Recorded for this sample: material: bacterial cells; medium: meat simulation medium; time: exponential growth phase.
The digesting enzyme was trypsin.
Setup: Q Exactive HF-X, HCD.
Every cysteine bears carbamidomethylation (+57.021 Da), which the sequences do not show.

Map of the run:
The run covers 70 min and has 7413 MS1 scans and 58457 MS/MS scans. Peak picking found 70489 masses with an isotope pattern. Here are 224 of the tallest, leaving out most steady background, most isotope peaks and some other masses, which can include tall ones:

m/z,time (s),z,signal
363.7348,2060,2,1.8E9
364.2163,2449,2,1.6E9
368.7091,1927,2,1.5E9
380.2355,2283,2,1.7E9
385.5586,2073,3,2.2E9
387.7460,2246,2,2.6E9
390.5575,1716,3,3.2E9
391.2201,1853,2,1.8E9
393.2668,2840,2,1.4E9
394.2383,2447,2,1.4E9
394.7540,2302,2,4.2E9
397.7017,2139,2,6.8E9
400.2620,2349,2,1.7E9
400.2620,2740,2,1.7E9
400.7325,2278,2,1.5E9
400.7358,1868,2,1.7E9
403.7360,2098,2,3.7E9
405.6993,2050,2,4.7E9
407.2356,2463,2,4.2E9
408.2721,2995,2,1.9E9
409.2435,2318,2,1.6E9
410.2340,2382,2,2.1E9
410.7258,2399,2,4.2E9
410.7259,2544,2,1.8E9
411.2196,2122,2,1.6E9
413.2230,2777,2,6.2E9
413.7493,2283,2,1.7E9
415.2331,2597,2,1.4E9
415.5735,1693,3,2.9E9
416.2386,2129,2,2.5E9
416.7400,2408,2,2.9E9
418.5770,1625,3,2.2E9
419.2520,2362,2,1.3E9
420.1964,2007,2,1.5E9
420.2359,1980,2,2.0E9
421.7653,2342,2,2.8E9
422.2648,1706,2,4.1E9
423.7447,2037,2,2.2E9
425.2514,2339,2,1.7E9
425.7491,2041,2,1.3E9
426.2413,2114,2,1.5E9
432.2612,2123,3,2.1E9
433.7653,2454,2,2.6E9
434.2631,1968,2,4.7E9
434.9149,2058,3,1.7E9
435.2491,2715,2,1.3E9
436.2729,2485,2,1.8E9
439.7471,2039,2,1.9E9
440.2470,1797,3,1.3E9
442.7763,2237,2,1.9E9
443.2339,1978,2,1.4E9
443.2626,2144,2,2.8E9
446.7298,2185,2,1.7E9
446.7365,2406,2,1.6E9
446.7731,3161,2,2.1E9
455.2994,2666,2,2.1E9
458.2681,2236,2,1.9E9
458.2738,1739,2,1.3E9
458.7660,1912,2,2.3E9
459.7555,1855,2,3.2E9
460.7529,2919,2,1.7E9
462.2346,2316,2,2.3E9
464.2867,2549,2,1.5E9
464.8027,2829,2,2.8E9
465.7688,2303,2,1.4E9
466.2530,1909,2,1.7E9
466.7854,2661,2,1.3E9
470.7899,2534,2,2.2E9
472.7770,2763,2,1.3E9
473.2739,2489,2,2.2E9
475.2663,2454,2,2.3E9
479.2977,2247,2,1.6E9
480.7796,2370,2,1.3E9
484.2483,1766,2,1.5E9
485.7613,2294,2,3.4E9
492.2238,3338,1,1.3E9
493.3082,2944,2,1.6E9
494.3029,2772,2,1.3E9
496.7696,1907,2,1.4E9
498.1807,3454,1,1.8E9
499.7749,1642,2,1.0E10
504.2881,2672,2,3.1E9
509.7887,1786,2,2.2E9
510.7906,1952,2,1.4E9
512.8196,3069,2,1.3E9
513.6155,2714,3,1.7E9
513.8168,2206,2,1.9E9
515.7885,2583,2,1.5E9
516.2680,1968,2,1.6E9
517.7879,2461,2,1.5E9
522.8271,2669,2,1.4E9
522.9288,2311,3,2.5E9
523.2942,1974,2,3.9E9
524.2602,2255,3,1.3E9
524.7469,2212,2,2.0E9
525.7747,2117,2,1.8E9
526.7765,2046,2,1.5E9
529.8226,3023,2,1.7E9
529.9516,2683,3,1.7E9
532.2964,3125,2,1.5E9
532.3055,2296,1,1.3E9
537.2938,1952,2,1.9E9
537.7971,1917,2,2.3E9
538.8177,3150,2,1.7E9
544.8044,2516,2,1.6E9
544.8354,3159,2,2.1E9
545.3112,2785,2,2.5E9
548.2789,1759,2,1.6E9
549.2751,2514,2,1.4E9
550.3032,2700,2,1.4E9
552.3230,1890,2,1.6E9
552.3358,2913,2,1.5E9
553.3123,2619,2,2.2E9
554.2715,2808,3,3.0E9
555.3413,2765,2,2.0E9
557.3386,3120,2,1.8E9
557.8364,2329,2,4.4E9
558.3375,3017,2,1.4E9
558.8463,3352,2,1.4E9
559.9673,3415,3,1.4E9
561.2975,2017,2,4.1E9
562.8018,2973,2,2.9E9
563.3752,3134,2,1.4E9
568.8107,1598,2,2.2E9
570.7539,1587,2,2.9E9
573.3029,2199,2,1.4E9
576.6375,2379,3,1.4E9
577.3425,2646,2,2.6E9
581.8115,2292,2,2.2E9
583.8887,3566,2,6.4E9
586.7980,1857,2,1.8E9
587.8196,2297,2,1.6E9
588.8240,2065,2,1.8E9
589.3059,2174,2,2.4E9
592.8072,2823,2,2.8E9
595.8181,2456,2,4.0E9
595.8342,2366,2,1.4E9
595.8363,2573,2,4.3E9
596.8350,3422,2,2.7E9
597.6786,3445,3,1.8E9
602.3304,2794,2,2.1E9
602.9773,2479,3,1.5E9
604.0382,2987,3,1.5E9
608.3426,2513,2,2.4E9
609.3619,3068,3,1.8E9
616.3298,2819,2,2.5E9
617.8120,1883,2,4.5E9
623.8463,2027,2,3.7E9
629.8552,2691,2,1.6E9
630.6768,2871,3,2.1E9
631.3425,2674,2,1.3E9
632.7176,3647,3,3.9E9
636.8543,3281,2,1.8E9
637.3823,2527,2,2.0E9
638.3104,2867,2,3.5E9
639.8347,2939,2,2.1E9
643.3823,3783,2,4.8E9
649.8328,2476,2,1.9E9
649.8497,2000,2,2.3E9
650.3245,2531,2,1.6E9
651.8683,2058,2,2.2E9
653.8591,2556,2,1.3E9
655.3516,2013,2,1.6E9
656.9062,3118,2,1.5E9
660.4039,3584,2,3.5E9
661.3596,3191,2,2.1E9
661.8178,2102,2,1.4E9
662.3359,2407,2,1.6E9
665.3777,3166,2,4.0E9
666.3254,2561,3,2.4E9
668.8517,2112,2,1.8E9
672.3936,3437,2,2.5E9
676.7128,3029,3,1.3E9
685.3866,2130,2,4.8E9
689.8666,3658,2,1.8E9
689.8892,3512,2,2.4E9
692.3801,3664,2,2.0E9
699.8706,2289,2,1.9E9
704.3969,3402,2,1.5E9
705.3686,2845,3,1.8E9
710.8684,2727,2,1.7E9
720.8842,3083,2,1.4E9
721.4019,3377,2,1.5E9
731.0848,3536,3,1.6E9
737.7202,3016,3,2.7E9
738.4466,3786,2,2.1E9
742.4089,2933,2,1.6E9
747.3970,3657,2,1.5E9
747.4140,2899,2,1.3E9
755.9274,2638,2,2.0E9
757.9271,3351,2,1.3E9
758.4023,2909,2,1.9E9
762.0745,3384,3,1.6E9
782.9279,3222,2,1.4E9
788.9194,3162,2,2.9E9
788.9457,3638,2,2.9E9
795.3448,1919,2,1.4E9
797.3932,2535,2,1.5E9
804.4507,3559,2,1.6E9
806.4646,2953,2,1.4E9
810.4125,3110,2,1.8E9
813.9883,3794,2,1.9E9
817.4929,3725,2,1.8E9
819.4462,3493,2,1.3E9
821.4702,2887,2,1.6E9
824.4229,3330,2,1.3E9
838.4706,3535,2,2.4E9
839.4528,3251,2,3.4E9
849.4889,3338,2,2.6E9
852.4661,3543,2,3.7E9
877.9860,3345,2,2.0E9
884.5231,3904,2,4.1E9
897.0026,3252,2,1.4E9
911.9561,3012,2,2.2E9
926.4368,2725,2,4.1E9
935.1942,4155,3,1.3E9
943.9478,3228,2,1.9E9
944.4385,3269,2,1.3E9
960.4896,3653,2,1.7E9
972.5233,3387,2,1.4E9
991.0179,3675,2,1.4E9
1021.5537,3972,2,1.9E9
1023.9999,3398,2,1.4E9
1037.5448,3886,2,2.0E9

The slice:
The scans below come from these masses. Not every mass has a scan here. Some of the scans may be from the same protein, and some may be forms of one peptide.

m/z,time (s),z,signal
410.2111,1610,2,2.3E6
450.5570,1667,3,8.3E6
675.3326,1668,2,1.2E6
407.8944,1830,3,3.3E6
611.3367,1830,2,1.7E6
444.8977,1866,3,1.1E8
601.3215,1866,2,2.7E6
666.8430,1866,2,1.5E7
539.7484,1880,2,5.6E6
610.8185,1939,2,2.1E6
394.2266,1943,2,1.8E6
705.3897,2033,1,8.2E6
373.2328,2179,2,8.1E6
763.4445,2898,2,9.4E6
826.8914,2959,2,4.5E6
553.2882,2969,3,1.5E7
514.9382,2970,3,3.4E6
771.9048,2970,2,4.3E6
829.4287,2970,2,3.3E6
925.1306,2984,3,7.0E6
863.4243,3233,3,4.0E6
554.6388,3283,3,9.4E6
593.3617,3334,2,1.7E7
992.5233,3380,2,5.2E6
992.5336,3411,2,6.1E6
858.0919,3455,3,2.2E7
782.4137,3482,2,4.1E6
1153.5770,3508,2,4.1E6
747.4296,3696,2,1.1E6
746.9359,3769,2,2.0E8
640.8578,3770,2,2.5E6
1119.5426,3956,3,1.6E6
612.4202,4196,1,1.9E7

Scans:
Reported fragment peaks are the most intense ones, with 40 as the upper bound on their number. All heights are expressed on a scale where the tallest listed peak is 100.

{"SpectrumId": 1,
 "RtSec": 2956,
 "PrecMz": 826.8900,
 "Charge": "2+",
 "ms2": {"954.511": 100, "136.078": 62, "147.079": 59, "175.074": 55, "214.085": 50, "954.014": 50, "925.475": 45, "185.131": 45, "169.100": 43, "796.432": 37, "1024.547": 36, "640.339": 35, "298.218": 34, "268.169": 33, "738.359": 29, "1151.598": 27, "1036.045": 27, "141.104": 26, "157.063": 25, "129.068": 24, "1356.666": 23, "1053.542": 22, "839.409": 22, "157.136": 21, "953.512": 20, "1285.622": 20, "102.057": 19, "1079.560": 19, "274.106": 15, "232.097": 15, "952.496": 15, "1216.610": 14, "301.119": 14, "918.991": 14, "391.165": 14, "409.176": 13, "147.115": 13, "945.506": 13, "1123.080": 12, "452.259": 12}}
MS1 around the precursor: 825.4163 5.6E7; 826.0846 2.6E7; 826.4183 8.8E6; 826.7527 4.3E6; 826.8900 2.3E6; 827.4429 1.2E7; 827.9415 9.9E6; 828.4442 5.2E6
Fragment ions:
m/z 136.078: Imm-Y
m/z 738.359: y6
m/z 1053.542: y9
m/z 839.409: y7
m/z 102.057: a1
m/z 274.106: b3
m/z 952.496: y8
m/z 1216.610: y10
m/z 147.115: y1
Candidates:
* ESGYYTLTPAEMYK - confident, 99%
Source protein: Polysaccharide deacetylase (CNY62_02980, A0A291BW83)
Likely also present: ALIANM[+15.9949]VEGVSTGFTK, charge 2, m/z 827.44; its peaks: b2 185.131, b3 298.218, y4 452.259, y6 640.339, y8 796.432, y9 925.475, y10 1024.547, y12 1285.622, y13 1356.666

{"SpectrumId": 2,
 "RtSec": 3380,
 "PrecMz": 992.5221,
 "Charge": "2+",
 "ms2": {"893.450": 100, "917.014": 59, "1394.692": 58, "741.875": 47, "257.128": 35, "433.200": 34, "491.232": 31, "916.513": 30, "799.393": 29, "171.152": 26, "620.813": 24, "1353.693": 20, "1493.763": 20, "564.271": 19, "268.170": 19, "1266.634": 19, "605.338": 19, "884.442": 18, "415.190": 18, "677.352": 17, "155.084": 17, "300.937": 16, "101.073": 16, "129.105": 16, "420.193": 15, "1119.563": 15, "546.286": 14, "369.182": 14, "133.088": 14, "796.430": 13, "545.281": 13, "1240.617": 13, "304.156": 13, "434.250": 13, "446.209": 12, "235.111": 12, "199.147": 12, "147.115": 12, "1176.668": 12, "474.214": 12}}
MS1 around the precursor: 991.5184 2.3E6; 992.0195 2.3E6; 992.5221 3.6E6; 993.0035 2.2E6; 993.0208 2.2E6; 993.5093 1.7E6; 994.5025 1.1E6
Fragment ions:
m/z 893.450: y16++
m/z 433.200: y4
m/z 171.152: a2
m/z 268.170: int. PGL
m/z 884.442: y16-H2O++
m/z 415.190: y4-H2O
m/z 101.073: Imm-Q
m/z 546.286: y5
m/z 796.430: y7
m/z 304.156: y3
m/z 199.147: b2
Candidates:
* VVPGLSQESYQHLIEN[+0.9840]GL - leaning, 80%
Source protein: Polysaccharide deacetylase (CNY62_02980, A0A291BW83), if the peptide is right

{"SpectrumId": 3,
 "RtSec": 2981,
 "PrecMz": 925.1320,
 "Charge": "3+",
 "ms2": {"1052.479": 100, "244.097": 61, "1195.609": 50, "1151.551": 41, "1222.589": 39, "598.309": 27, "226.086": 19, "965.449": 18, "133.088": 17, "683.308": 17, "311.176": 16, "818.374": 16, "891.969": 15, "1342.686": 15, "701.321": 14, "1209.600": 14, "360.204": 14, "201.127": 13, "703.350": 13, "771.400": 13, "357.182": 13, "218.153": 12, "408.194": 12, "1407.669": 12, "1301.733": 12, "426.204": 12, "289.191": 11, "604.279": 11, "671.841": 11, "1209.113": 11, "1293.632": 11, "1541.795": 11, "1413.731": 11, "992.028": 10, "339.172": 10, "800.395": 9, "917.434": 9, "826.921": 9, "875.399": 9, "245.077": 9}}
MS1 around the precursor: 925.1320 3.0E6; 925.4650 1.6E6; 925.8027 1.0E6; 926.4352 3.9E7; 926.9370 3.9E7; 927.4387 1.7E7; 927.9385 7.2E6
Fragment ions:
m/z 244.097: b2
m/z 1195.609: y11
m/z 598.309: y11++
m/z 226.086: b2-H2O
m/z 891.969: y17++
m/z 1342.686: y12
m/z 201.127: y2-NH3
m/z 771.400: y15++
m/z 357.182: b3
m/z 218.153: y2
m/z 426.204: b4-H2O
m/z 289.191: y3
m/z 671.841: y12++
m/z 1209.113: y23++
m/z 1541.795: y15
m/z 1413.731: y13
m/z 992.028: y19++
m/z 339.172: b3-H2O
Candidates:
* ENISAEM[+15.9949]TVIQGAAFPDSHEEVIAAK - fairly confident, 90%
Source protein: UDP-N-acetylmuramate--L-alanine ligase (murC, A0A1D2KZZ0)

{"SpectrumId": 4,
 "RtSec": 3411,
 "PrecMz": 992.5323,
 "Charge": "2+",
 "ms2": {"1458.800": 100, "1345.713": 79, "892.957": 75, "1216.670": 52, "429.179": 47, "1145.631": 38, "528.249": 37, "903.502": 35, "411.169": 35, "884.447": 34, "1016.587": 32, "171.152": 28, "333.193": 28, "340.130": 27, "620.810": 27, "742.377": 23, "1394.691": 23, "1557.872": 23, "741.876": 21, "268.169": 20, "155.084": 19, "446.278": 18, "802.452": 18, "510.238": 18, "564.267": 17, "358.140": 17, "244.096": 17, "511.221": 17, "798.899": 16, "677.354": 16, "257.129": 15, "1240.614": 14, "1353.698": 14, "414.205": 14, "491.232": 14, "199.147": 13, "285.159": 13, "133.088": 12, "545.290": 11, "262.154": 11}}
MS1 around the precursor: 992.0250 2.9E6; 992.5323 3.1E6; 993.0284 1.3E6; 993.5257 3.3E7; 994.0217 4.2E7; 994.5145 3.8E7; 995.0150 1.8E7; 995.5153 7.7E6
Fragment ions:
m/z 892.957: y16++
m/z 884.447: y16-NH3++
m/z 171.152: a2
m/z 414.205: y4-H2O
m/z 199.147: b2
m/z 545.290: y5
Candidates:
* VVPGLSQESYQHLIENGL at M+1 - tentative, 45%
Source protein: Polysaccharide deacetylase (CNY62_02980, A0A291BW83), if the peptide is right

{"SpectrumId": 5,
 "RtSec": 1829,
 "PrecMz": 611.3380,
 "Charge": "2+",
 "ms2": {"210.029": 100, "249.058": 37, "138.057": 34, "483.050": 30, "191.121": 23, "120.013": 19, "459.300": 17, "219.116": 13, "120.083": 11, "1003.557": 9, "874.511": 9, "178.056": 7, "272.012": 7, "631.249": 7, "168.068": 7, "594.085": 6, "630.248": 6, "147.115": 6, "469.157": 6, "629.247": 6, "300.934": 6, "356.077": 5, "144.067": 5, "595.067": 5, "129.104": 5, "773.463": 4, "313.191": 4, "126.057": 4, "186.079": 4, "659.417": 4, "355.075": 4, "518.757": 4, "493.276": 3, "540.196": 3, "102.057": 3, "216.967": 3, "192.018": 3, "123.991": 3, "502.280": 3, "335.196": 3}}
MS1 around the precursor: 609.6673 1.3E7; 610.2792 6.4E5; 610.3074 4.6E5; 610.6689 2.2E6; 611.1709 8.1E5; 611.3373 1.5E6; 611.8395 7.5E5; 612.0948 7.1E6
Fragment ions:
m/z 191.121: a2
m/z 459.300: y4
m/z 219.116: b2
m/z 120.083: Imm-F
m/z 1003.557: y9
m/z 874.511: y8
m/z 147.115: y1
m/z 129.104: y1-H2O
m/z 773.463: y7
m/z 313.191: int. PSK
m/z 659.417: y6
m/z 493.276: y9-H2O++
m/z 102.057: Imm-E
m/z 502.280: y9++
Candidates:
* AFETNSLPSKK - confident, 99%
Source protein: Polysaccharide deacetylase (CNY62_02980, A0A291BW83)

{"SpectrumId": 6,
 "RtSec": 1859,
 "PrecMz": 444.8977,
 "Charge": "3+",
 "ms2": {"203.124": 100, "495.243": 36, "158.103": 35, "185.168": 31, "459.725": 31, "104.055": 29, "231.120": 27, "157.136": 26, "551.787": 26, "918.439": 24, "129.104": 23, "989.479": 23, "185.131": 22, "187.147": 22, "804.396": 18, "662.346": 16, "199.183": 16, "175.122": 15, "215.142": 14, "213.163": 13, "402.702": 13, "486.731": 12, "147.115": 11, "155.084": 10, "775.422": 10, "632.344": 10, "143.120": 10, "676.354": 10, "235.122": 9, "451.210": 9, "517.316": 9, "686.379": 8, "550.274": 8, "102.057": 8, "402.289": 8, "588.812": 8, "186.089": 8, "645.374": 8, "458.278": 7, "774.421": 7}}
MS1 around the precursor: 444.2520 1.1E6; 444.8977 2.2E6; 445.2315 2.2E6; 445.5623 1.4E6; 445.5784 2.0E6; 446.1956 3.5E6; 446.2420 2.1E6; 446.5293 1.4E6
Fragment ions:
m/z 203.124: a2
m/z 495.243: y9++
m/z 185.168: int. VI-CO
m/z 459.725: y8++
m/z 104.055: Imm-M
m/z 231.120: b2
m/z 157.136: int. IA-CO
m/z 551.787: y10++
m/z 918.439: y8
m/z 989.479: y9
m/z 185.131: int. IA
m/z 804.396: y7
m/z 175.122: y1
m/z 213.163: int. VI
m/z 402.702: y7++
m/z 486.731: y9-NH3++
m/z 632.344: y5
m/z 451.210: y8-NH3++
m/z 517.316: y4
m/z 402.289: y3
m/z 186.089: int. AN
Candidates:
* MVIANGDDDKVR - confident, 99%
Source protein: UDP-N-acetylmuramate--L-alanine ligase (murC, A0A1D2KZZ0)

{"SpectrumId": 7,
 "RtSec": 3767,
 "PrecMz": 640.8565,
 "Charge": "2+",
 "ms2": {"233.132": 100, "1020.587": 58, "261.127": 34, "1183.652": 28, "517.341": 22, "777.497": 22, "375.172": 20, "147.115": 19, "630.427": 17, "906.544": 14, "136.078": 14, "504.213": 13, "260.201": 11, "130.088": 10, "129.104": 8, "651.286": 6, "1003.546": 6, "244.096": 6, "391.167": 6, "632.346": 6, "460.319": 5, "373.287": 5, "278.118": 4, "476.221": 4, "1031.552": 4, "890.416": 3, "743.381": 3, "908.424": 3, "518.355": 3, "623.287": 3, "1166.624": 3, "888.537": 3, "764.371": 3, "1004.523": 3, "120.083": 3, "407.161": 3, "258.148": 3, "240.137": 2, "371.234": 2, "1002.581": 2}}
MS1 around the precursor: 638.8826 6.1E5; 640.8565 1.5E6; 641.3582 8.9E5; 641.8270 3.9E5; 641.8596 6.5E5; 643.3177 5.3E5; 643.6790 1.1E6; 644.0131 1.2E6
Fragment ions:
m/z 233.132: a2
m/z 1020.587: y9
m/z 261.127: b2
m/z 1183.652: y10
m/z 517.341: y5
m/z 777.497: y7
m/z 375.172: b3
m/z 147.115: y1
m/z 630.427: y6
m/z 906.544: y8
m/z 136.078: Imm-Y
m/z 504.213: b4
m/z 260.201: y2
m/z 130.088: y1-NH3
m/z 129.104: y1-H2O
m/z 651.286: b5
m/z 244.096: int. NE
m/z 391.167: int. NEF
m/z 632.346: precursor-NH3++
m/z 460.319: y4
m/z 373.287: y3
m/z 278.118: int. YN
m/z 476.221: a4
m/z 890.416: b8-H2O
m/z 908.424: b8
m/z 623.287: a5
m/z 1166.624: y10-NH3
m/z 888.537: y8-H2O
m/z 764.371: b6
m/z 120.083: Imm-F
m/z 407.161: int. YNE
m/z 258.148: int. LGS
m/z 240.137: int. LGS-H2O
m/z 371.234: int. LGSL
m/z 1002.581: y9-H2O
Candidates:
* PYNEFLGSLIK - confident, 99%
Source protein: UDP-N-acetylmuramate--L-alanine ligase (murC, A0A1D2KZZ0)

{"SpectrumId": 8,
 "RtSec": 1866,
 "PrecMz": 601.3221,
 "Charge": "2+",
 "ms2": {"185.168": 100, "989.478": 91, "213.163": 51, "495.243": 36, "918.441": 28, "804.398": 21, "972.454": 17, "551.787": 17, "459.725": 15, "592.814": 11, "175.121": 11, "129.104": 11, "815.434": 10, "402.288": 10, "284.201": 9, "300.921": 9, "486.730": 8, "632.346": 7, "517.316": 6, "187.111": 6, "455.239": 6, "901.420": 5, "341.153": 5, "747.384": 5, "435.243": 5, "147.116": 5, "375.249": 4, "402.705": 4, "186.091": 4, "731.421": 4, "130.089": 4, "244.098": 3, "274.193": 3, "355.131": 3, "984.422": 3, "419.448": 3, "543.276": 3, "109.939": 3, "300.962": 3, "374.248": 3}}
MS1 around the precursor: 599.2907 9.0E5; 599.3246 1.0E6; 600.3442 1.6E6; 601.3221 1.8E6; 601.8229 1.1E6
Against scan 6, the neutral mass is about 131.04 Da lighter. The two peak together, so the shorter may have broken off the longer in the ion source. Recurring here: scan 6's y5, y7, y7++, y8, y8++, y9, y9++ and y10++.
Fragment ions:
m/z 185.168: a2
m/z 989.478: y9
m/z 213.163: b2
m/z 495.243: y9++
m/z 918.441: y8
m/z 804.398: y7
m/z 972.454: y9-NH3
m/z 551.787: y10++
m/z 459.725: y8++
m/z 592.814: precursor-NH3++
m/z 175.121: y1
m/z 402.288: y3
m/z 284.201: b3
m/z 486.730: y9-NH3++
m/z 632.346: y5
m/z 517.316: y4
m/z 901.420: y8-NH3
m/z 402.705: y7++
m/z 186.091: int. AN
m/z 274.193: y2
m/z 543.276: y10-NH3++
Candidates:
* VIANGDDDKVR - confident, 99%
Source protein: UDP-N-acetylmuramate--L-alanine ligase (murC, A0A1D2KZZ0)

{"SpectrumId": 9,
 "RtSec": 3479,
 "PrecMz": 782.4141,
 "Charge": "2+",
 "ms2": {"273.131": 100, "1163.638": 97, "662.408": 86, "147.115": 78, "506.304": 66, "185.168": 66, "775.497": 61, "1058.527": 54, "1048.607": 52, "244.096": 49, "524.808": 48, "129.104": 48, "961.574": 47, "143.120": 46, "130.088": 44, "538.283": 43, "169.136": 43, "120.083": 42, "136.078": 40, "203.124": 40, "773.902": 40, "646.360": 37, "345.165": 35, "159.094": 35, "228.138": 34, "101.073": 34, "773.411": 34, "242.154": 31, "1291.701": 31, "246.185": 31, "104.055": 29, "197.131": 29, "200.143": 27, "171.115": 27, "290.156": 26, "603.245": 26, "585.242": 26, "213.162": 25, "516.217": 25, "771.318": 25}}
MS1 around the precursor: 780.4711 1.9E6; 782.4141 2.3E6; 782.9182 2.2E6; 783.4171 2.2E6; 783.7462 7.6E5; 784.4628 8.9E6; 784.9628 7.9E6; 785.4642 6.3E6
Fragment ions:
m/z 273.131: b2
m/z 1163.638: y9
m/z 662.408: y5
m/z 147.115: y1
m/z 506.304: y4
m/z 775.497: y6
m/z 1058.527: b8
m/z 1048.607: y8
m/z 244.096: int. QD
m/z 524.808: y8++
m/z 129.104: y1-H2O
m/z 961.574: y7
m/z 130.088: y1-NH3
m/z 136.078: Imm-Y
m/z 773.902: precursor-NH3++
m/z 646.360: y10++
m/z 159.094: Imm-W
m/z 101.073: Imm-Q
m/z 773.411: precursor-H2O++
m/z 242.154: int. LQ
m/z 1291.701: y10
m/z 246.185: y2
m/z 104.055: Imm-M
m/z 603.245: b5
m/z 585.242: b5-H2O
m/z 516.217: b4
m/z 771.318: b6-H2O
Candidates:
* [+27.9949]-MLQDSWIRPYVK - fairly confident, 85%
Source protein: ABC membrane transporter (ATP-binding protein) required for cytochrome bb' function (cydD, A0A2X0SF69)

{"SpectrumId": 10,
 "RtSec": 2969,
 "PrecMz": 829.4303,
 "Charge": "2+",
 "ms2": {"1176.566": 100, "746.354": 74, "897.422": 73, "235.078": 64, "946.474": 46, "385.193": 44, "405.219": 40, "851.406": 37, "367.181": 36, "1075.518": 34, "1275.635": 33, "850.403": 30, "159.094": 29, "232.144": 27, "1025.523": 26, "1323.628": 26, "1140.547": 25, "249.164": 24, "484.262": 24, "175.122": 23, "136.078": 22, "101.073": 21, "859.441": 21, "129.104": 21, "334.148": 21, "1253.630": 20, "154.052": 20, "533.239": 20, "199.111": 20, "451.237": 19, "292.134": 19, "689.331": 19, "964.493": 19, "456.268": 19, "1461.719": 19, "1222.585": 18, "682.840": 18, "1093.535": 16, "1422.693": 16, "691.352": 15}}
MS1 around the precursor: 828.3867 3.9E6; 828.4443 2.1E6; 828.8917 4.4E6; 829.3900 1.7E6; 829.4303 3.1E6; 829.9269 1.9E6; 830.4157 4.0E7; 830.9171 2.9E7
Fragment ions:
m/z 897.422: y7
m/z 405.219: b3
m/z 1025.523: y8
m/z 1140.547: y9
m/z 249.164: a2
m/z 175.122: y1
m/z 136.078: Imm-Y
m/z 101.073: Imm-Q
m/z 1253.630: y10
m/z 451.237: y3
m/z 682.840: y11-NH3++
m/z 691.352: y11++
Candidates:
* LYQLDKPSFDFER - confident, 99%
Source protein: ABC membrane transporter (ATP-binding protein) required for cytochrome bb' function (cydD, A0A2X0SF69)

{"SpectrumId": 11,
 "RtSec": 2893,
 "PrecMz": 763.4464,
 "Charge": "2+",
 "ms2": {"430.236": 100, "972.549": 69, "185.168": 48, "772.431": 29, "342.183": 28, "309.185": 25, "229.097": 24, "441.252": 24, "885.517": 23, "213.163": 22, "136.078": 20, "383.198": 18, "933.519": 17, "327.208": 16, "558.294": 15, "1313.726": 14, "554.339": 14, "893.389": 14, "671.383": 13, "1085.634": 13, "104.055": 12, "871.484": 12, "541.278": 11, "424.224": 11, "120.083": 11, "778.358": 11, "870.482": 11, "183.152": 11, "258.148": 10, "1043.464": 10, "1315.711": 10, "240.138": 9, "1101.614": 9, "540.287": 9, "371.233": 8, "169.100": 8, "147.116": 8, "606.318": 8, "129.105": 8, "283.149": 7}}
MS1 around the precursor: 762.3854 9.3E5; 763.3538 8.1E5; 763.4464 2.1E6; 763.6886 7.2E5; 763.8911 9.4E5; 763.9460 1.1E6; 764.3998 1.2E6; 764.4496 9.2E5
Fragment ions:
m/z 430.236: y4
m/z 972.549: y9
m/z 185.168: a2
m/z 772.431: y7
m/z 342.183: int. INN
m/z 229.097: int. NN
m/z 441.252: b4
m/z 885.517: y8
m/z 213.163: b2
m/z 327.208: b3
m/z 558.294: y5
m/z 1313.726: y12
m/z 554.339: b5
m/z 671.383: y6
m/z 1085.634: y10
m/z 424.224: b4-NH3
m/z 258.148: y2-H2O
m/z 540.287: y5-H2O
m/z 147.116: y1
m/z 129.105: y1-H2O
Candidates:
* VINNLSLTIQPGEK - confident, 99%
Source protein: ABC membrane transporter (ATP-binding protein) required for cytochrome bb' function (cydD, A0A2X0SF69)

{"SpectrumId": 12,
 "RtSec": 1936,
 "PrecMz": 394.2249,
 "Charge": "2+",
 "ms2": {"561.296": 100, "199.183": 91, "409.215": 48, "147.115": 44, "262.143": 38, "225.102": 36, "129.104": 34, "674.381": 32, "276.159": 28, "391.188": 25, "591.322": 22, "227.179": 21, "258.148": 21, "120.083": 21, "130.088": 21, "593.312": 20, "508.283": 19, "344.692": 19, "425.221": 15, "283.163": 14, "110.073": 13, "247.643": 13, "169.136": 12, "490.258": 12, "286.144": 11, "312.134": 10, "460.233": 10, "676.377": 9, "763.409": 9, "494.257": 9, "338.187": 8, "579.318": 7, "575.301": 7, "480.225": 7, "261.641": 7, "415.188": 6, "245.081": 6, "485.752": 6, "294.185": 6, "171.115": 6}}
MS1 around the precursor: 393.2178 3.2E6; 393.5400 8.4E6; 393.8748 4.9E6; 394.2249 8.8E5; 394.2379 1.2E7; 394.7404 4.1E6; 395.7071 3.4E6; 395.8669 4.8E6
Fragment ions:
m/z 147.115: y1
m/z 129.104: y1-H2O
m/z 591.322: y5
m/z 120.083: Imm-F
m/z 130.088: y1-NH3
m/z 344.692: y6++
m/z 169.136: a2
m/z 294.185: b3
Candidates:
* VPPAEFK - fairly confident, 90%
Source protein: Polysaccharide deacetylase (CNY62_02980, A0A291BW83)

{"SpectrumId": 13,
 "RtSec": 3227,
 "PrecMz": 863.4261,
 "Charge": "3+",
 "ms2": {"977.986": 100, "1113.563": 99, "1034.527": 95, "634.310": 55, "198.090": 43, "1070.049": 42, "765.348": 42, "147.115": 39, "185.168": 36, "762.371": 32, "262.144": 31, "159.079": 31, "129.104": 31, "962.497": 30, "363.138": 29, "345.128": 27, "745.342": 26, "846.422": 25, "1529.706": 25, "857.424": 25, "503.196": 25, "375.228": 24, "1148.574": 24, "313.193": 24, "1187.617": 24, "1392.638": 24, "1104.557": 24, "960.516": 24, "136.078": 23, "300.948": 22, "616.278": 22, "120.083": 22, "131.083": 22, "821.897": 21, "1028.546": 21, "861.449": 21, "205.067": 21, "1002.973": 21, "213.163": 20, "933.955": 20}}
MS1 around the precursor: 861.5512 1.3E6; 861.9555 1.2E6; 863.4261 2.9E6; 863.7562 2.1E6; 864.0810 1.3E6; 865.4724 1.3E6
Fragment ions:
m/z 977.986: y18++
m/z 1113.563: y21++
m/z 1034.527: y19++
m/z 634.310: y6
m/z 198.090: b3-H2O
m/z 1070.049: y20++
m/z 765.348: y14++
m/z 147.115: y1
m/z 762.371: y7
m/z 262.144: y2
m/z 159.079: b2
m/z 129.104: y1-H2O
m/z 962.497: y9
m/z 363.138: b4
m/z 345.128: b4-H2O
m/z 745.342: y7-NH3
m/z 1529.706: y14
m/z 857.424: precursor-H2O+++
m/z 503.196: b6-H2O
m/z 375.228: y3
m/z 1148.574: y11
m/z 313.193: int. LAQ
m/z 1392.638: y13
m/z 1104.557: y21-H2O++
m/z 616.278: b7-H2O
m/z 131.083: a2
m/z 821.897: y15++
m/z 861.449: y8
m/z 205.067: int. GM[+15.9949]
m/z 933.955: y17-NH3++
Candidates:
* GTGM[+15.9949]SALAQILHDEGETVQGSDIDK - confident, 99%
Source protein: UDP-N-acetylmuramate--L-alanine ligase (murC, A0A1D2KZZ0)

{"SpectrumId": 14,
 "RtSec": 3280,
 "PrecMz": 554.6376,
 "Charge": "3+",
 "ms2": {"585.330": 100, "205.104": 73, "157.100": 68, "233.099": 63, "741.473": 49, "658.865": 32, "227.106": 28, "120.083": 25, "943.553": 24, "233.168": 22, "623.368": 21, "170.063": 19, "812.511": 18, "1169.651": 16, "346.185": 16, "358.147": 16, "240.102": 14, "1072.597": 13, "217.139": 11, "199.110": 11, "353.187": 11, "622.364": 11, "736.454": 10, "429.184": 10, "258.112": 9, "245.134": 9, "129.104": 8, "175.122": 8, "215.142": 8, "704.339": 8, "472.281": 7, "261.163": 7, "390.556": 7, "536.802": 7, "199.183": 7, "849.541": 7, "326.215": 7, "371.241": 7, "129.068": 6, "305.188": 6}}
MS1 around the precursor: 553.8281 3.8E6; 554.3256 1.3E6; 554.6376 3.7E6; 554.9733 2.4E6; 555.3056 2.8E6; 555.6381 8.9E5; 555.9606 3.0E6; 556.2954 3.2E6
Fragment ions:
m/z 585.330: y10++
m/z 205.104: a2
m/z 233.099: b2
m/z 741.473: y6
m/z 658.865: y11++
m/z 227.106: int. PE
m/z 120.083: Imm-F
m/z 943.553: y8
m/z 233.168: int. IF-CO
m/z 812.511: y7
m/z 1169.651: y10
m/z 346.185: b3
m/z 358.147: int. PEM
m/z 1072.597: y9
m/z 217.139: int. MI-CO
m/z 199.110: int. PE-CO
m/z 429.184: int. PEMA
m/z 245.134: int. MI
m/z 175.122: y1
m/z 472.281: y8++
m/z 261.163: int. IF
m/z 536.802: y9++
m/z 371.241: y6++
Candidates:
* TMIFPEMAPLKVER - confident, 99%
Source protein: ABC membrane transporter (ATP-binding protein) required for cytochrome bb' function (cydD, A0A2X0SF69)

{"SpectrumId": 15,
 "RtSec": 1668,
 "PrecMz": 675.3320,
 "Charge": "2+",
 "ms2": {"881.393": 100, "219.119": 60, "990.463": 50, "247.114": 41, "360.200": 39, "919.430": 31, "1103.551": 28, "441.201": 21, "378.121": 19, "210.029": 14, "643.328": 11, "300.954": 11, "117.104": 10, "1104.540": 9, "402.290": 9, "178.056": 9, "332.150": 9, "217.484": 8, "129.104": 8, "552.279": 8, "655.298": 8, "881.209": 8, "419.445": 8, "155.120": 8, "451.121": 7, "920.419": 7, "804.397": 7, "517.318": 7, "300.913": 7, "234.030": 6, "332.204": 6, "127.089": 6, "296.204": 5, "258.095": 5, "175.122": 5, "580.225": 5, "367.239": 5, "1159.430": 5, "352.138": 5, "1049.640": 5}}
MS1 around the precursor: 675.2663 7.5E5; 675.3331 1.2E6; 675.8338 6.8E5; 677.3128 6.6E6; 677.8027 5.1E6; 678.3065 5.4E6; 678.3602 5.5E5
Against scan 6, this peptide measures about 16.98 Da heavier. The peaks in common include scan 6's y1, y3, y4 and y7.
Fragment ions:
m/z 219.119: a2
m/z 990.463: y9
m/z 247.114: b2
m/z 360.200: b3
m/z 919.430: y8
m/z 1103.551: y10
m/z 402.290: y3
m/z 552.279: y10++
m/z 804.397: y7
m/z 517.318: y4
m/z 332.204: a3
m/z 296.204: b3-CH4SO
m/z 175.122: y1
m/z 367.239: b4-CH4SO
Candidates:
* M[+15.9949]VIAN[+0.9840]GDDDKVR - confident, 98%
Source protein: UDP-N-acetylmuramate--L-alanine ligase (murC, A0A1D2KZZ0)

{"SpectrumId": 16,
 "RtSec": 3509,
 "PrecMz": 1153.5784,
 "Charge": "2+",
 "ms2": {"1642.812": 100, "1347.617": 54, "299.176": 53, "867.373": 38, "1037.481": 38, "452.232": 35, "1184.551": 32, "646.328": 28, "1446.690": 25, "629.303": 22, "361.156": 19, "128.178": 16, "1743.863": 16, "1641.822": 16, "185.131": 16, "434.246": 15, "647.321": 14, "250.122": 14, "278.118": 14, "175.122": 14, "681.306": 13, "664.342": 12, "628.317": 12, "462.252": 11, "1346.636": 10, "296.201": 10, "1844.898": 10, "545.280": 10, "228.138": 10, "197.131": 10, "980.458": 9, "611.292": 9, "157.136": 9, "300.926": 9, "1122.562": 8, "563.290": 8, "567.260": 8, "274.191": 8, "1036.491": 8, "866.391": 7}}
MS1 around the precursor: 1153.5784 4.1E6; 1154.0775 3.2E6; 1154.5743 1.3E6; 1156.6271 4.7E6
Fragment ions:
m/z 1642.812: y14
m/z 1347.617: y11
m/z 299.176: b3
m/z 867.373: y7
m/z 1037.481: y9
m/z 452.232: y3
m/z 1184.551: y10
m/z 646.328: b6-H2O
m/z 1446.690: y12
m/z 1743.863: y15
m/z 185.131: b2
m/z 250.122: int. NY-CO
m/z 278.118: int. NY
m/z 175.122: y1
m/z 681.306: y5
m/z 664.342: b6
m/z 296.201: int. PVV
m/z 1844.898: y16
m/z 545.280: b5-H2O
m/z 228.138: int. LN
m/z 197.131: int. PV
m/z 980.458: y8
m/z 157.136: a2
m/z 563.290: b5
m/z 567.260: y4
Candidates:
* ALNYTTPVVYFGIGENN[+0.9840]NYR - confident, 98%
Source protein: UDP-N-acetylmuramate--L-alanine ligase (murC, A0A1D2KZZ0)

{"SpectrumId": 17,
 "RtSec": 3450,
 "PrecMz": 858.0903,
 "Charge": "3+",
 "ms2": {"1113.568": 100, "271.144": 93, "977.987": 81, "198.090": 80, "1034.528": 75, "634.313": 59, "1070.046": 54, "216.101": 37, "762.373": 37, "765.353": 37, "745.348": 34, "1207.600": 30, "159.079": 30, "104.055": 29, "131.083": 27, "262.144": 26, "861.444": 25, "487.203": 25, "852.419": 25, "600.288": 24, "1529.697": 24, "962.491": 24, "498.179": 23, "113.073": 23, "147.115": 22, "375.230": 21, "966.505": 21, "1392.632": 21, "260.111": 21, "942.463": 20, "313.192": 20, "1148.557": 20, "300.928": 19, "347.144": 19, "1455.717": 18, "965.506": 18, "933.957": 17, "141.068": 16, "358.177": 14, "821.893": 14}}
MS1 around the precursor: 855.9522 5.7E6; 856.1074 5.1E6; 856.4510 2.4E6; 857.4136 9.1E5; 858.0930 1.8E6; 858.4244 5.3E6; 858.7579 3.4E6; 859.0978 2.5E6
Compared with scan 13, the neutral mass is about 16.01 Da lighter. Recurring here: scan 13's y13, y14, y14++, y15++, y18++, y19++, y20++ and y21++.
Fragment ions:
m/z 1113.568: y21++
m/z 977.987: y18++
m/z 198.090: b3-H2O
m/z 1034.528: y19++
m/z 634.313: y6
m/z 1070.046: y20++
m/z 216.101: b3
m/z 762.373: y7
m/z 765.353: y14++
m/z 745.348: y7-NH3
m/z 1207.600: y23++
m/z 159.079: b2
m/z 104.055: Imm-M
m/z 131.083: a2
m/z 262.144: y2
m/z 861.444: y8
m/z 487.203: b6-H2O
m/z 852.419: precursor-NH3+++
m/z 600.288: b7-H2O
m/z 1529.697: y14
m/z 962.491: y9
m/z 147.115: y1
m/z 375.230: y3
m/z 1392.632: y13
m/z 942.463: y17++
m/z 313.192: int. LAQ
m/z 1148.557: y11
m/z 347.144: b4
m/z 933.957: y17-NH3++
m/z 141.068: b2-H2O
m/z 821.893: y15++
Candidates:
* GTGMSALAQILHDEGETVQGSDIDK - confident, 99%
Source protein: UDP-N-acetylmuramate--L-alanine ligase (murC, A0A1D2KZZ0)

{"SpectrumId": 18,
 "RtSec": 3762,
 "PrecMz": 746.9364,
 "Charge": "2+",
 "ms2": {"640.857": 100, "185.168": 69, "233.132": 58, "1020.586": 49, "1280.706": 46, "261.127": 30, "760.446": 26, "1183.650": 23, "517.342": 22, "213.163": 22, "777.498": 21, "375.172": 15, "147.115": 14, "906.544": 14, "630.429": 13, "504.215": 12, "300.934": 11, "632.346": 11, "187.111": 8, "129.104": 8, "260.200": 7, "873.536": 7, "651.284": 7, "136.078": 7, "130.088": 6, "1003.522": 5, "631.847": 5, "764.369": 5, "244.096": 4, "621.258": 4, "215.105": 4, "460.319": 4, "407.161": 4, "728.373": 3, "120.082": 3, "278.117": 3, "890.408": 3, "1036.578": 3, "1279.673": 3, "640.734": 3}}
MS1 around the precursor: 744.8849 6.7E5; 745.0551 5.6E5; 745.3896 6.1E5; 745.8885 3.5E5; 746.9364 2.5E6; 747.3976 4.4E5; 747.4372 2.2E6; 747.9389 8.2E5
Compared with scan 7, this peptide measures about 212.16 Da heavier. The two peak together, so the shorter may have broken off the longer in the ion source. Shared peaks include scan 7's y2, y4, y5, y6, y7, y8, y9 and y10.
Fragment ions:
m/z 640.857: y11++
m/z 185.168: a2
m/z 233.132: int. PY-CO
m/z 1020.586: y9
m/z 1280.706: y11
m/z 261.127: int. PY
m/z 1183.650: y10
m/z 517.342: y5
m/z 213.163: b2
m/z 777.498: y7
m/z 375.172: int. PYN
m/z 147.115: y1
m/z 906.544: y8
m/z 630.429: y6
m/z 504.215: int. PYNE
m/z 632.346: y11-NH3++
m/z 129.104: y1-H2O
m/z 260.200: y2
m/z 651.284: int. PYNEF
m/z 136.078: Imm-Y
m/z 130.088: y1-NH3
m/z 631.847: y11-H2O++
m/z 764.369: int. PYNEFL
m/z 244.096: int. NE
m/z 460.319: y4
m/z 407.161: int. YNE
m/z 120.082: Imm-F
m/z 278.117: int. YN
Candidates:
* VIPYNEFLGSLIK - confident, 99%
Source protein: UDP-N-acetylmuramate--L-alanine ligase (murC, A0A1D2KZZ0)

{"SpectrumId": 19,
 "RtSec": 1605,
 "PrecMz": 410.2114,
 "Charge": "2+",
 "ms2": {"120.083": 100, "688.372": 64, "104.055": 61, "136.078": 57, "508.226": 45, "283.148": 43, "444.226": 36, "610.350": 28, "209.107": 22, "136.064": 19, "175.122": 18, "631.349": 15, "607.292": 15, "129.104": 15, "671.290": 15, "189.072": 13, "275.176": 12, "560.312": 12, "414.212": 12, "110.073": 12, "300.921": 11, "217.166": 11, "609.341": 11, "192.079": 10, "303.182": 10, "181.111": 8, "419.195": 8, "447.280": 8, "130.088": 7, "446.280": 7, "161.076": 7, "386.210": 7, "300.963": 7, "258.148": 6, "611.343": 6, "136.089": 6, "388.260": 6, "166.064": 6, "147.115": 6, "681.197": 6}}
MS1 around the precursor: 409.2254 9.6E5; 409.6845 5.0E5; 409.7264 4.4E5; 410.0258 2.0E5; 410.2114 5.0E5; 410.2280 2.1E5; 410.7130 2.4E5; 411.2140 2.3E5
Fragment ions:
m/z 688.372: y7
m/z 104.055: Imm-M
m/z 631.349: y6
m/z 129.104: y1-H2O
m/z 189.072: b2
m/z 275.176: y2
m/z 560.312: y5
m/z 130.088: y1-NH3
m/z 161.076: a2
m/z 258.148: y2-NH3
m/z 388.260: y3
m/z 147.115: y1
Candidates:
* MGAGDIQK - confident, 99%
Source protein: UDP-N-acetylmuramate--L-alanine ligase (murC, A0A1D2KZZ0)

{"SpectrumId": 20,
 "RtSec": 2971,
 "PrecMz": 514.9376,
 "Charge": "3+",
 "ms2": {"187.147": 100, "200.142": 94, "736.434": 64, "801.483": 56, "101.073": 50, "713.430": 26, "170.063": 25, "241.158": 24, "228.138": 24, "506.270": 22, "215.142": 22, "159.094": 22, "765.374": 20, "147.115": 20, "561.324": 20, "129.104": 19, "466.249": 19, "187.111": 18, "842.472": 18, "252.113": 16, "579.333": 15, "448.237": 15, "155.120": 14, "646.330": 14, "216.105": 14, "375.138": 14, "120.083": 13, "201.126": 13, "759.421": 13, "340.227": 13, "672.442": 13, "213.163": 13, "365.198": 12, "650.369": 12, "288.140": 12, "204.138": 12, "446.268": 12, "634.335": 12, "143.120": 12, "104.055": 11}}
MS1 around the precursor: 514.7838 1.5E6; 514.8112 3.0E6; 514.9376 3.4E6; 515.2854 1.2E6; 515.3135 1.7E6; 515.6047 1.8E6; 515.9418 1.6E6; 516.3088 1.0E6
Fragment ions:
m/z 101.073: Imm-Q
m/z 506.270: y4
m/z 765.374: y6
m/z 147.115: y1
m/z 561.324: b5-H2O
m/z 129.104: y1-H2O
m/z 466.249: b4
m/z 252.113: b2
m/z 579.333: b5
m/z 448.237: b4-H2O
m/z 375.138: int. MQD
m/z 365.198: b3
m/z 650.369: b6
m/z 634.335: y5
m/z 104.055: Imm-M
Candidates:
* NHLTLAQMQDMIK - confident, 99%
Source protein: Polysaccharide deacetylase (CNY62_02980, A0A291BW83)

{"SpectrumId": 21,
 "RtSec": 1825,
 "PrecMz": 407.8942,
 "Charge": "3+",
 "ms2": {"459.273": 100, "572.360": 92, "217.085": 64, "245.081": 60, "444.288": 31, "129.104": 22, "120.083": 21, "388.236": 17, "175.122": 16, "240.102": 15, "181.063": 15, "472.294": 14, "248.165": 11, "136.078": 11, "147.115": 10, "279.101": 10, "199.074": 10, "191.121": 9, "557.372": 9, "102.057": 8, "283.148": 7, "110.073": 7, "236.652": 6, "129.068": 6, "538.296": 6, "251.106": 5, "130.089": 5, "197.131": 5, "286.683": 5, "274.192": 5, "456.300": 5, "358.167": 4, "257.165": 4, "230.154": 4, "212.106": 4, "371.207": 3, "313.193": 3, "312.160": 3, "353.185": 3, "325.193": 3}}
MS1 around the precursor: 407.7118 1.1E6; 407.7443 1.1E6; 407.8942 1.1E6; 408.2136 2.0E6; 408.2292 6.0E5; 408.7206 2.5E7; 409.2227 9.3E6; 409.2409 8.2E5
Fragment ions:
m/z 120.083: Imm-F
m/z 147.115: y1
m/z 191.121: a2
m/z 130.089: y1-NH3
m/z 230.154: y4++
Candidates:
* AFETNSLPSKK - tentative, 60%
Source protein: Polysaccharide deacetylase (CNY62_02980, A0A291BW83), if the peptide is right

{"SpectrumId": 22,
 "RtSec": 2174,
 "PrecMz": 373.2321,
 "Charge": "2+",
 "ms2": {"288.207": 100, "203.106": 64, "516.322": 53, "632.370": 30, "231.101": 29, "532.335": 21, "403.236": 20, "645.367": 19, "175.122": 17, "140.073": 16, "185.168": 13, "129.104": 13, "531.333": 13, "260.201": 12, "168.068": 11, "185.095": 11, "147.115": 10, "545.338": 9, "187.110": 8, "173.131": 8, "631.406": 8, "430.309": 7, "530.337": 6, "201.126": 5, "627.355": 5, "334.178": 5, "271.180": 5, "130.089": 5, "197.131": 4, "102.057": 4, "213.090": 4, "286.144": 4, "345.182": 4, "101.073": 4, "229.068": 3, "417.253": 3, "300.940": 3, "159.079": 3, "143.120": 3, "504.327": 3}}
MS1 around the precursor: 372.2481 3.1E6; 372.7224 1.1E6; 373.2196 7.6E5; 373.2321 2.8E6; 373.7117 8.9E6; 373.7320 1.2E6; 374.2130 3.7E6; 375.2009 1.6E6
Fragment ions:
m/z 632.370: y6
m/z 129.104: y1-H2O
m/z 260.201: y2
m/z 147.115: y1
m/z 545.338: y5
m/z 173.131: a2
m/z 430.309: y4
m/z 201.126: b2
m/z 130.089: y1-NH3
Candidates:
* LSDGIIK - fairly confident, 85%

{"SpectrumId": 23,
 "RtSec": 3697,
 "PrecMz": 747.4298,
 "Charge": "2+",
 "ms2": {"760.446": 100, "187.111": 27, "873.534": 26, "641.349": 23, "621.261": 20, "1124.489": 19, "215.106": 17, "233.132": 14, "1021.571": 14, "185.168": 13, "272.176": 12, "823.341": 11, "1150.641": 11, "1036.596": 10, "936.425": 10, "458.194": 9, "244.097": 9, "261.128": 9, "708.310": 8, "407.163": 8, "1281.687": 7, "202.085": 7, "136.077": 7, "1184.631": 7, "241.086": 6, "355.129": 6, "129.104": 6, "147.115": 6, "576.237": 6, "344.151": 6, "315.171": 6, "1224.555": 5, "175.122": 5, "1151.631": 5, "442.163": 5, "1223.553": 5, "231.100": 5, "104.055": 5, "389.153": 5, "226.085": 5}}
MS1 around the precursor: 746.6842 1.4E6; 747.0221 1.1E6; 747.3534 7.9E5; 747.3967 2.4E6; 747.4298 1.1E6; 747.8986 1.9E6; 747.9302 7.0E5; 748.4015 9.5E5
Against scan 18, the neutral mass is about 0.99 Da heavier. Recurring here: that scan's y1. Moved by the same mass, divided by the ion's charge: scan 18's y9 to 1021.571, y10 to 1184.631, y11 to 1281.687, y11++ to 641.349.
Fragment ions:
m/z 641.349: y11++
m/z 1021.571: y9
m/z 185.168: a2
m/z 1281.687: y11
m/z 136.077: Imm-Y
m/z 1184.631: y10
m/z 129.104: y1-H2O
m/z 147.115: y1
Candidates:
* VIPYN[+0.9840]EFLGSLIK - leaning, 65%
Source protein: UDP-N-acetylmuramate--L-alanine ligase (murC, A0A1D2KZZ0), if the peptide is right

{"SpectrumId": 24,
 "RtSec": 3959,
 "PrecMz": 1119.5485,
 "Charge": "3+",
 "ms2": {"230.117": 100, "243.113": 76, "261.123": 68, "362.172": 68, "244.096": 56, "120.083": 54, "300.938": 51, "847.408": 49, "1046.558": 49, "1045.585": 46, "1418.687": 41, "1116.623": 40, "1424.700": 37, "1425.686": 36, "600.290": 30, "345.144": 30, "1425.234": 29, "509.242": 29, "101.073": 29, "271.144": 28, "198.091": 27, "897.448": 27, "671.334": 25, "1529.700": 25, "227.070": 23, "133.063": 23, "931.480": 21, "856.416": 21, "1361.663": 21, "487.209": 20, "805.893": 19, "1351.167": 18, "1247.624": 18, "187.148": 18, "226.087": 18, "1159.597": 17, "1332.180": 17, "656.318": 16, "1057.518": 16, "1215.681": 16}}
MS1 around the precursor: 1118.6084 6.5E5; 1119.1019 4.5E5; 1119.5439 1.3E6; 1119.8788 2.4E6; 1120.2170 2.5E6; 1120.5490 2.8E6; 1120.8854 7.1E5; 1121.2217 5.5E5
Relative to scan 17, this peptide measures about 784.37 Da heavier. Moved by the same mass: scan 17's y1 to 931.480 (y7 here), y3 to 1159.597 (y9 here), y6 to 1418.687 (y12 here).
Fragment ions:
m/z 230.117: int. TQ
m/z 243.113: y2-H2O
m/z 261.123: y2
m/z 362.172: y3
m/z 244.096: y2-NH3
m/z 120.083: Imm-F
m/z 847.408: b17-H2O++
m/z 1418.687: y12
m/z 1424.700: b14
m/z 600.290: b7-H2O
m/z 345.144: y3-NH3
m/z 509.242: y4
m/z 101.073: Imm-Q
m/z 198.091: b3-H2O
m/z 897.448: b18-NH3++
m/z 671.334: b8-H2O
m/z 1529.700: y13-NH3
m/z 133.063: y1
m/z 931.480: y7
m/z 856.416: b17++
m/z 1361.663: y11
m/z 487.209: b6-H2O
m/z 805.893: b16++
m/z 1351.167: b26++
m/z 1159.597: y9
m/z 656.318: y5
Candidates:
* GTGMSALAQILHDEGETVQGSDIDKFFFTQN - fairly confident, 90%
Source protein: UDP-N-acetylmuramate--L-alanine ligase (murC, A0A1D2KZZ0)

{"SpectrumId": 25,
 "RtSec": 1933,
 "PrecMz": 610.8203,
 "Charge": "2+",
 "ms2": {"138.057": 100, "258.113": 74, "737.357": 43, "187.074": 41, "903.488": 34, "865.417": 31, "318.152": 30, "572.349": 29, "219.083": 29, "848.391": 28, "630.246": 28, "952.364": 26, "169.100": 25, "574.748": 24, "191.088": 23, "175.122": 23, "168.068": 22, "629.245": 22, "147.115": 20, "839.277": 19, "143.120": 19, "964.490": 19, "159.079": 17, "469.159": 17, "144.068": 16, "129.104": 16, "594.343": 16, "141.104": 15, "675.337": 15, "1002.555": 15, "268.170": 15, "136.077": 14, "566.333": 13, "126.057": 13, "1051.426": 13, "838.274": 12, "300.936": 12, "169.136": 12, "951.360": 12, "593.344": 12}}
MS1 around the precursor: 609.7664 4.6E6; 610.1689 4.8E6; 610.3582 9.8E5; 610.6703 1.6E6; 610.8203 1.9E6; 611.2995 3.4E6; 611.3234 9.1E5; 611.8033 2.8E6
Fragment ions:
m/z 903.488: y9
m/z 318.152: b3
m/z 572.349: y6
m/z 219.083: b2
m/z 191.088: a2
m/z 147.115: y1
m/z 129.104: y1-H2O
m/z 1002.555: y10
Candidates:
* M[+15.9949]AVTTEPGLASK - fairly confident, 90%
Source protein: Polysaccharide deacetylase (CNY62_02980, A0A291BW83)
Likely also present: DAAVQGQEFEK, charge 2, m/z 611.30; its peaks: b2 187.074, b3 258.113, y6 737.357, y7 865.417, y8 964.490

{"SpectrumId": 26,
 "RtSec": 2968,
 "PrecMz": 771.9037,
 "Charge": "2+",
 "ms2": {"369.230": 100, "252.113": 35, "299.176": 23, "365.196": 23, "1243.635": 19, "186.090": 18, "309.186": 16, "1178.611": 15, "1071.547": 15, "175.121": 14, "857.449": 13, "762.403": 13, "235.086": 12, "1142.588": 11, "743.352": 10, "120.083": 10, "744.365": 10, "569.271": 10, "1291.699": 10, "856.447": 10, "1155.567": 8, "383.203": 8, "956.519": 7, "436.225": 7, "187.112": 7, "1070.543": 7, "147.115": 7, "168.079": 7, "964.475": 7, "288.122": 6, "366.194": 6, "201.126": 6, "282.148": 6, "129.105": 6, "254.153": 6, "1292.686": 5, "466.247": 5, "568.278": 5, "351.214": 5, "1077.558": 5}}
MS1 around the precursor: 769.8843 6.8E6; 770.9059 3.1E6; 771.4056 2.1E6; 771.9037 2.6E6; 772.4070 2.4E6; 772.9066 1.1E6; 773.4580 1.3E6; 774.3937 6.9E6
Same neutral mass as scan 20, in a different charge state and at about the same time. Recurring here: scan 20's b2, b3, b4 and y1.
Fragment ions:
m/z 252.113: b2
m/z 365.196: b3
m/z 1178.611: y10
m/z 235.086: b2-NH3
m/z 1291.699: y11
m/z 147.115: y1
m/z 964.475: y8
m/z 129.105: y1-H2O
m/z 466.247: b4
m/z 568.278: b10-NH3++
m/z 1077.558: y9
Candidates:
* NHLTLAQMQDMIK - fairly confident, 90%
Source protein: Polysaccharide deacetylase (CNY62_02980, A0A291BW83)

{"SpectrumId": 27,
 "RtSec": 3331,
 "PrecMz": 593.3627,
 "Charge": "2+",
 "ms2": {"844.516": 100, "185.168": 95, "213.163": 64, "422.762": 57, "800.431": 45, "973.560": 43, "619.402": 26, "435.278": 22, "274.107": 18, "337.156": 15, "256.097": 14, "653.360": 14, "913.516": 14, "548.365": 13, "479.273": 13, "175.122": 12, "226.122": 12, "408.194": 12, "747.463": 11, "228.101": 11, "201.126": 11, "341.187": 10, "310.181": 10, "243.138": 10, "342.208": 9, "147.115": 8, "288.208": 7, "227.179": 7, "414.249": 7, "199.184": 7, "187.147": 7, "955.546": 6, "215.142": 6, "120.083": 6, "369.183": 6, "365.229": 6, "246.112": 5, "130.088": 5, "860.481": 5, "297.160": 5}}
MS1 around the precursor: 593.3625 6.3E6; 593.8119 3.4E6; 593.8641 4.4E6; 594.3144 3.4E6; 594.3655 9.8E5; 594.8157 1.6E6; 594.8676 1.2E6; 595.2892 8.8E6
Fragment ions:
m/z 844.516: y7
m/z 185.168: a2
m/z 213.163: b2
m/z 422.762: y7++
m/z 973.560: y8
m/z 619.402: y5
m/z 435.278: y3
m/z 548.365: y4
m/z 175.122: y1
m/z 226.122: int. PQ
m/z 747.463: y6
m/z 243.138: int. IE
m/z 342.208: b3
m/z 288.208: y2
m/z 414.249: y7-NH3++
m/z 955.546: y8-H2O
m/z 215.142: int. IE-CO
m/z 120.083: Imm-F
m/z 297.160: int. PQA
Candidates:
* VIEPQALFIR - confident, 99%
Source protein: ABC membrane transporter (ATP-binding protein) required for cytochrome bb' function (cydD, A0A2X0SF69)
Likely also present: DGTIFTELYK, charge 2, m/z 593.81; its peaks: y1 147.115, b3 274.107, y2 310.181, y5 653.360, y6 800.431, y7 913.516

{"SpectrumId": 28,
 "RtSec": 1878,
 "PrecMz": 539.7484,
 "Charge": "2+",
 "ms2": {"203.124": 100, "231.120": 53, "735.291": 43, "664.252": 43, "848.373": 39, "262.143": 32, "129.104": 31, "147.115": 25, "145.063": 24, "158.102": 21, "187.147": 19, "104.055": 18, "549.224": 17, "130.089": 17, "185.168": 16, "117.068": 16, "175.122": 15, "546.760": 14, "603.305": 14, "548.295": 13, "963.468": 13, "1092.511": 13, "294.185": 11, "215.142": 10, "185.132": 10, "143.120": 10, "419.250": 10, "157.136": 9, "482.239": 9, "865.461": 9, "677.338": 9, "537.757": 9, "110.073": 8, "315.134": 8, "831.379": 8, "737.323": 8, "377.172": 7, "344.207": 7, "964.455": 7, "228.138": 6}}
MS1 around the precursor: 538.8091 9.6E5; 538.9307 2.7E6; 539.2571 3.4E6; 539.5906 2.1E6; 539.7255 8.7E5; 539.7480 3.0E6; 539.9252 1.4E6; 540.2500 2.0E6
Compared with scan 6, this peptide measures about 254.19 Da lighter. Shared peaks include scan 6's b2. Shifted by that mass: that scan's y8 to 664.252 (y6 here), y9 to 735.291 (y7 here).
Fragment ions:
m/z 203.124: a2
m/z 231.120: b2
m/z 735.291: y7
m/z 664.252: y6
m/z 848.373: y8
m/z 262.143: y2
m/z 129.104: y1-H2O
m/z 147.115: y1
m/z 104.055: Imm-M
m/z 549.224: y5
m/z 130.089: y1-NH3
m/z 185.132: int. IA
m/z 157.136: int. IA-CO
m/z 377.172: y3
m/z 344.207: b3
Candidates:
* MVIAN[+0.9840]GDDDK - confident, 99%
Source protein: UDP-N-acetylmuramate--L-alanine ligase (murC, A0A1D2KZZ0)

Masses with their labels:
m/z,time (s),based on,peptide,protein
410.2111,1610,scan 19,MGAGDIQK,murC
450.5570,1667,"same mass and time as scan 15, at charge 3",M[+15.9949]VIAN[+0.9840]GDDDKVR,murC
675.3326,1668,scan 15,M[+15.9949]VIAN[+0.9840]GDDDKVR,murC
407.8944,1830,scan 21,AFETNSLPSKK (uncertain),"Polysaccharide deacetylase (A0A291BW83), if the peptide is right"
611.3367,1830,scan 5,AFETNSLPSKK,Polysaccharide deacetylase (A0A291BW83)
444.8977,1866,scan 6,MVIANGDDDKVR,murC
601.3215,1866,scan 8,VIANGDDDKVR,murC
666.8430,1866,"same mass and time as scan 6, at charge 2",MVIANGDDDKVR,murC
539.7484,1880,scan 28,MVIAN[+0.9840]GDDDK,murC
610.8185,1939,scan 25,M[+15.9949]AVTTEPGLASK,Polysaccharide deacetylase (A0A291BW83)
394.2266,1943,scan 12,VPPAEFK,Polysaccharide deacetylase (A0A291BW83)
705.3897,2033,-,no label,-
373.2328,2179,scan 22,LSDGIIK,-
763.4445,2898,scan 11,VINNLSLTIQPGEK,cydD
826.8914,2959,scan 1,ESGYYTLTPAEMYK,Polysaccharide deacetylase (A0A291BW83)
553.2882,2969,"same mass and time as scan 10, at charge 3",LYQLDKPSFDFER,cydD
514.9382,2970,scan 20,NHLTLAQMQDMIK,Polysaccharide deacetylase (A0A291BW83)
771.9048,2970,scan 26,NHLTLAQMQDMIK,Polysaccharide deacetylase (A0A291BW83)
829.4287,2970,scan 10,LYQLDKPSFDFER,cydD
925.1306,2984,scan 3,ENISAEM[+15.9949]TVIQGAAFPDSHEEVIAAK,murC
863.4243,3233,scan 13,GTGM[+15.9949]SALAQILHDEGETVQGSDIDK,murC
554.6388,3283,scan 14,TMIFPEMAPLKVER,cydD
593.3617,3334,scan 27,VIEPQALFIR,cydD
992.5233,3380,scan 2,VVPGLSQESYQHLIEN[+0.9840]GL (uncertain),"Polysaccharide deacetylase (A0A291BW83), if the peptide is right"
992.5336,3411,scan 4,VVPGLSQESYQHLIENGL at M+1 (only a guess),"Polysaccharide deacetylase (A0A291BW83), if the peptide is right"
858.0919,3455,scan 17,GTGMSALAQILHDEGETVQGSDIDK,murC
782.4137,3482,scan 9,[+27.9949]-MLQDSWIRPYVK,cydD
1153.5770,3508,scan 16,ALNYTTPVVYFGIGENN[+0.9840]NYR,murC
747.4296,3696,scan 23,VIPYN[+0.9840]EFLGSLIK (uncertain),"murC, if the peptide is right"
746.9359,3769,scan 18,VIPYNEFLGSLIK,murC
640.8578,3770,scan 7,PYNEFLGSLIK,murC
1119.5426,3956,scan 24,GTGMSALAQILHDEGETVQGSDIDKFFFTQN,murC
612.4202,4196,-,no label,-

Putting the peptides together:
- Scans 1, 5, 12, 20, 25 and 26: 5 peptides of Polysaccharide deacetylase (CNY62_02980, A0A291BW83). These scans cover residues 77-83, 91-115, 156-168 and 235-246 of its 275 residues. Scans 2, 4 and 21 may belong here too.
- Scans 3, 6, 7, 8, 13, 15, 16, 17, 18, 19, 24 and 28: 10 peptides of UDP-N-acetylmuramate--L-alanine ligase (murC, A0A1D2KZZ0). These scans cover residues 11-41, 56-81, 87-99, 199-230 and 415-422 of its 435 residues. Scan 23 may belong here too.
- Scans 9, 10, 11, 14 and 27: 5 peptides of ABC membrane transporter (ATP-binding protein) required for cytochrome bb' function (cydD, A0A2X0SF69). These scans cover residues 1-12, 99-108, 332-345, 357-370 and 572-584 of its 584 residues.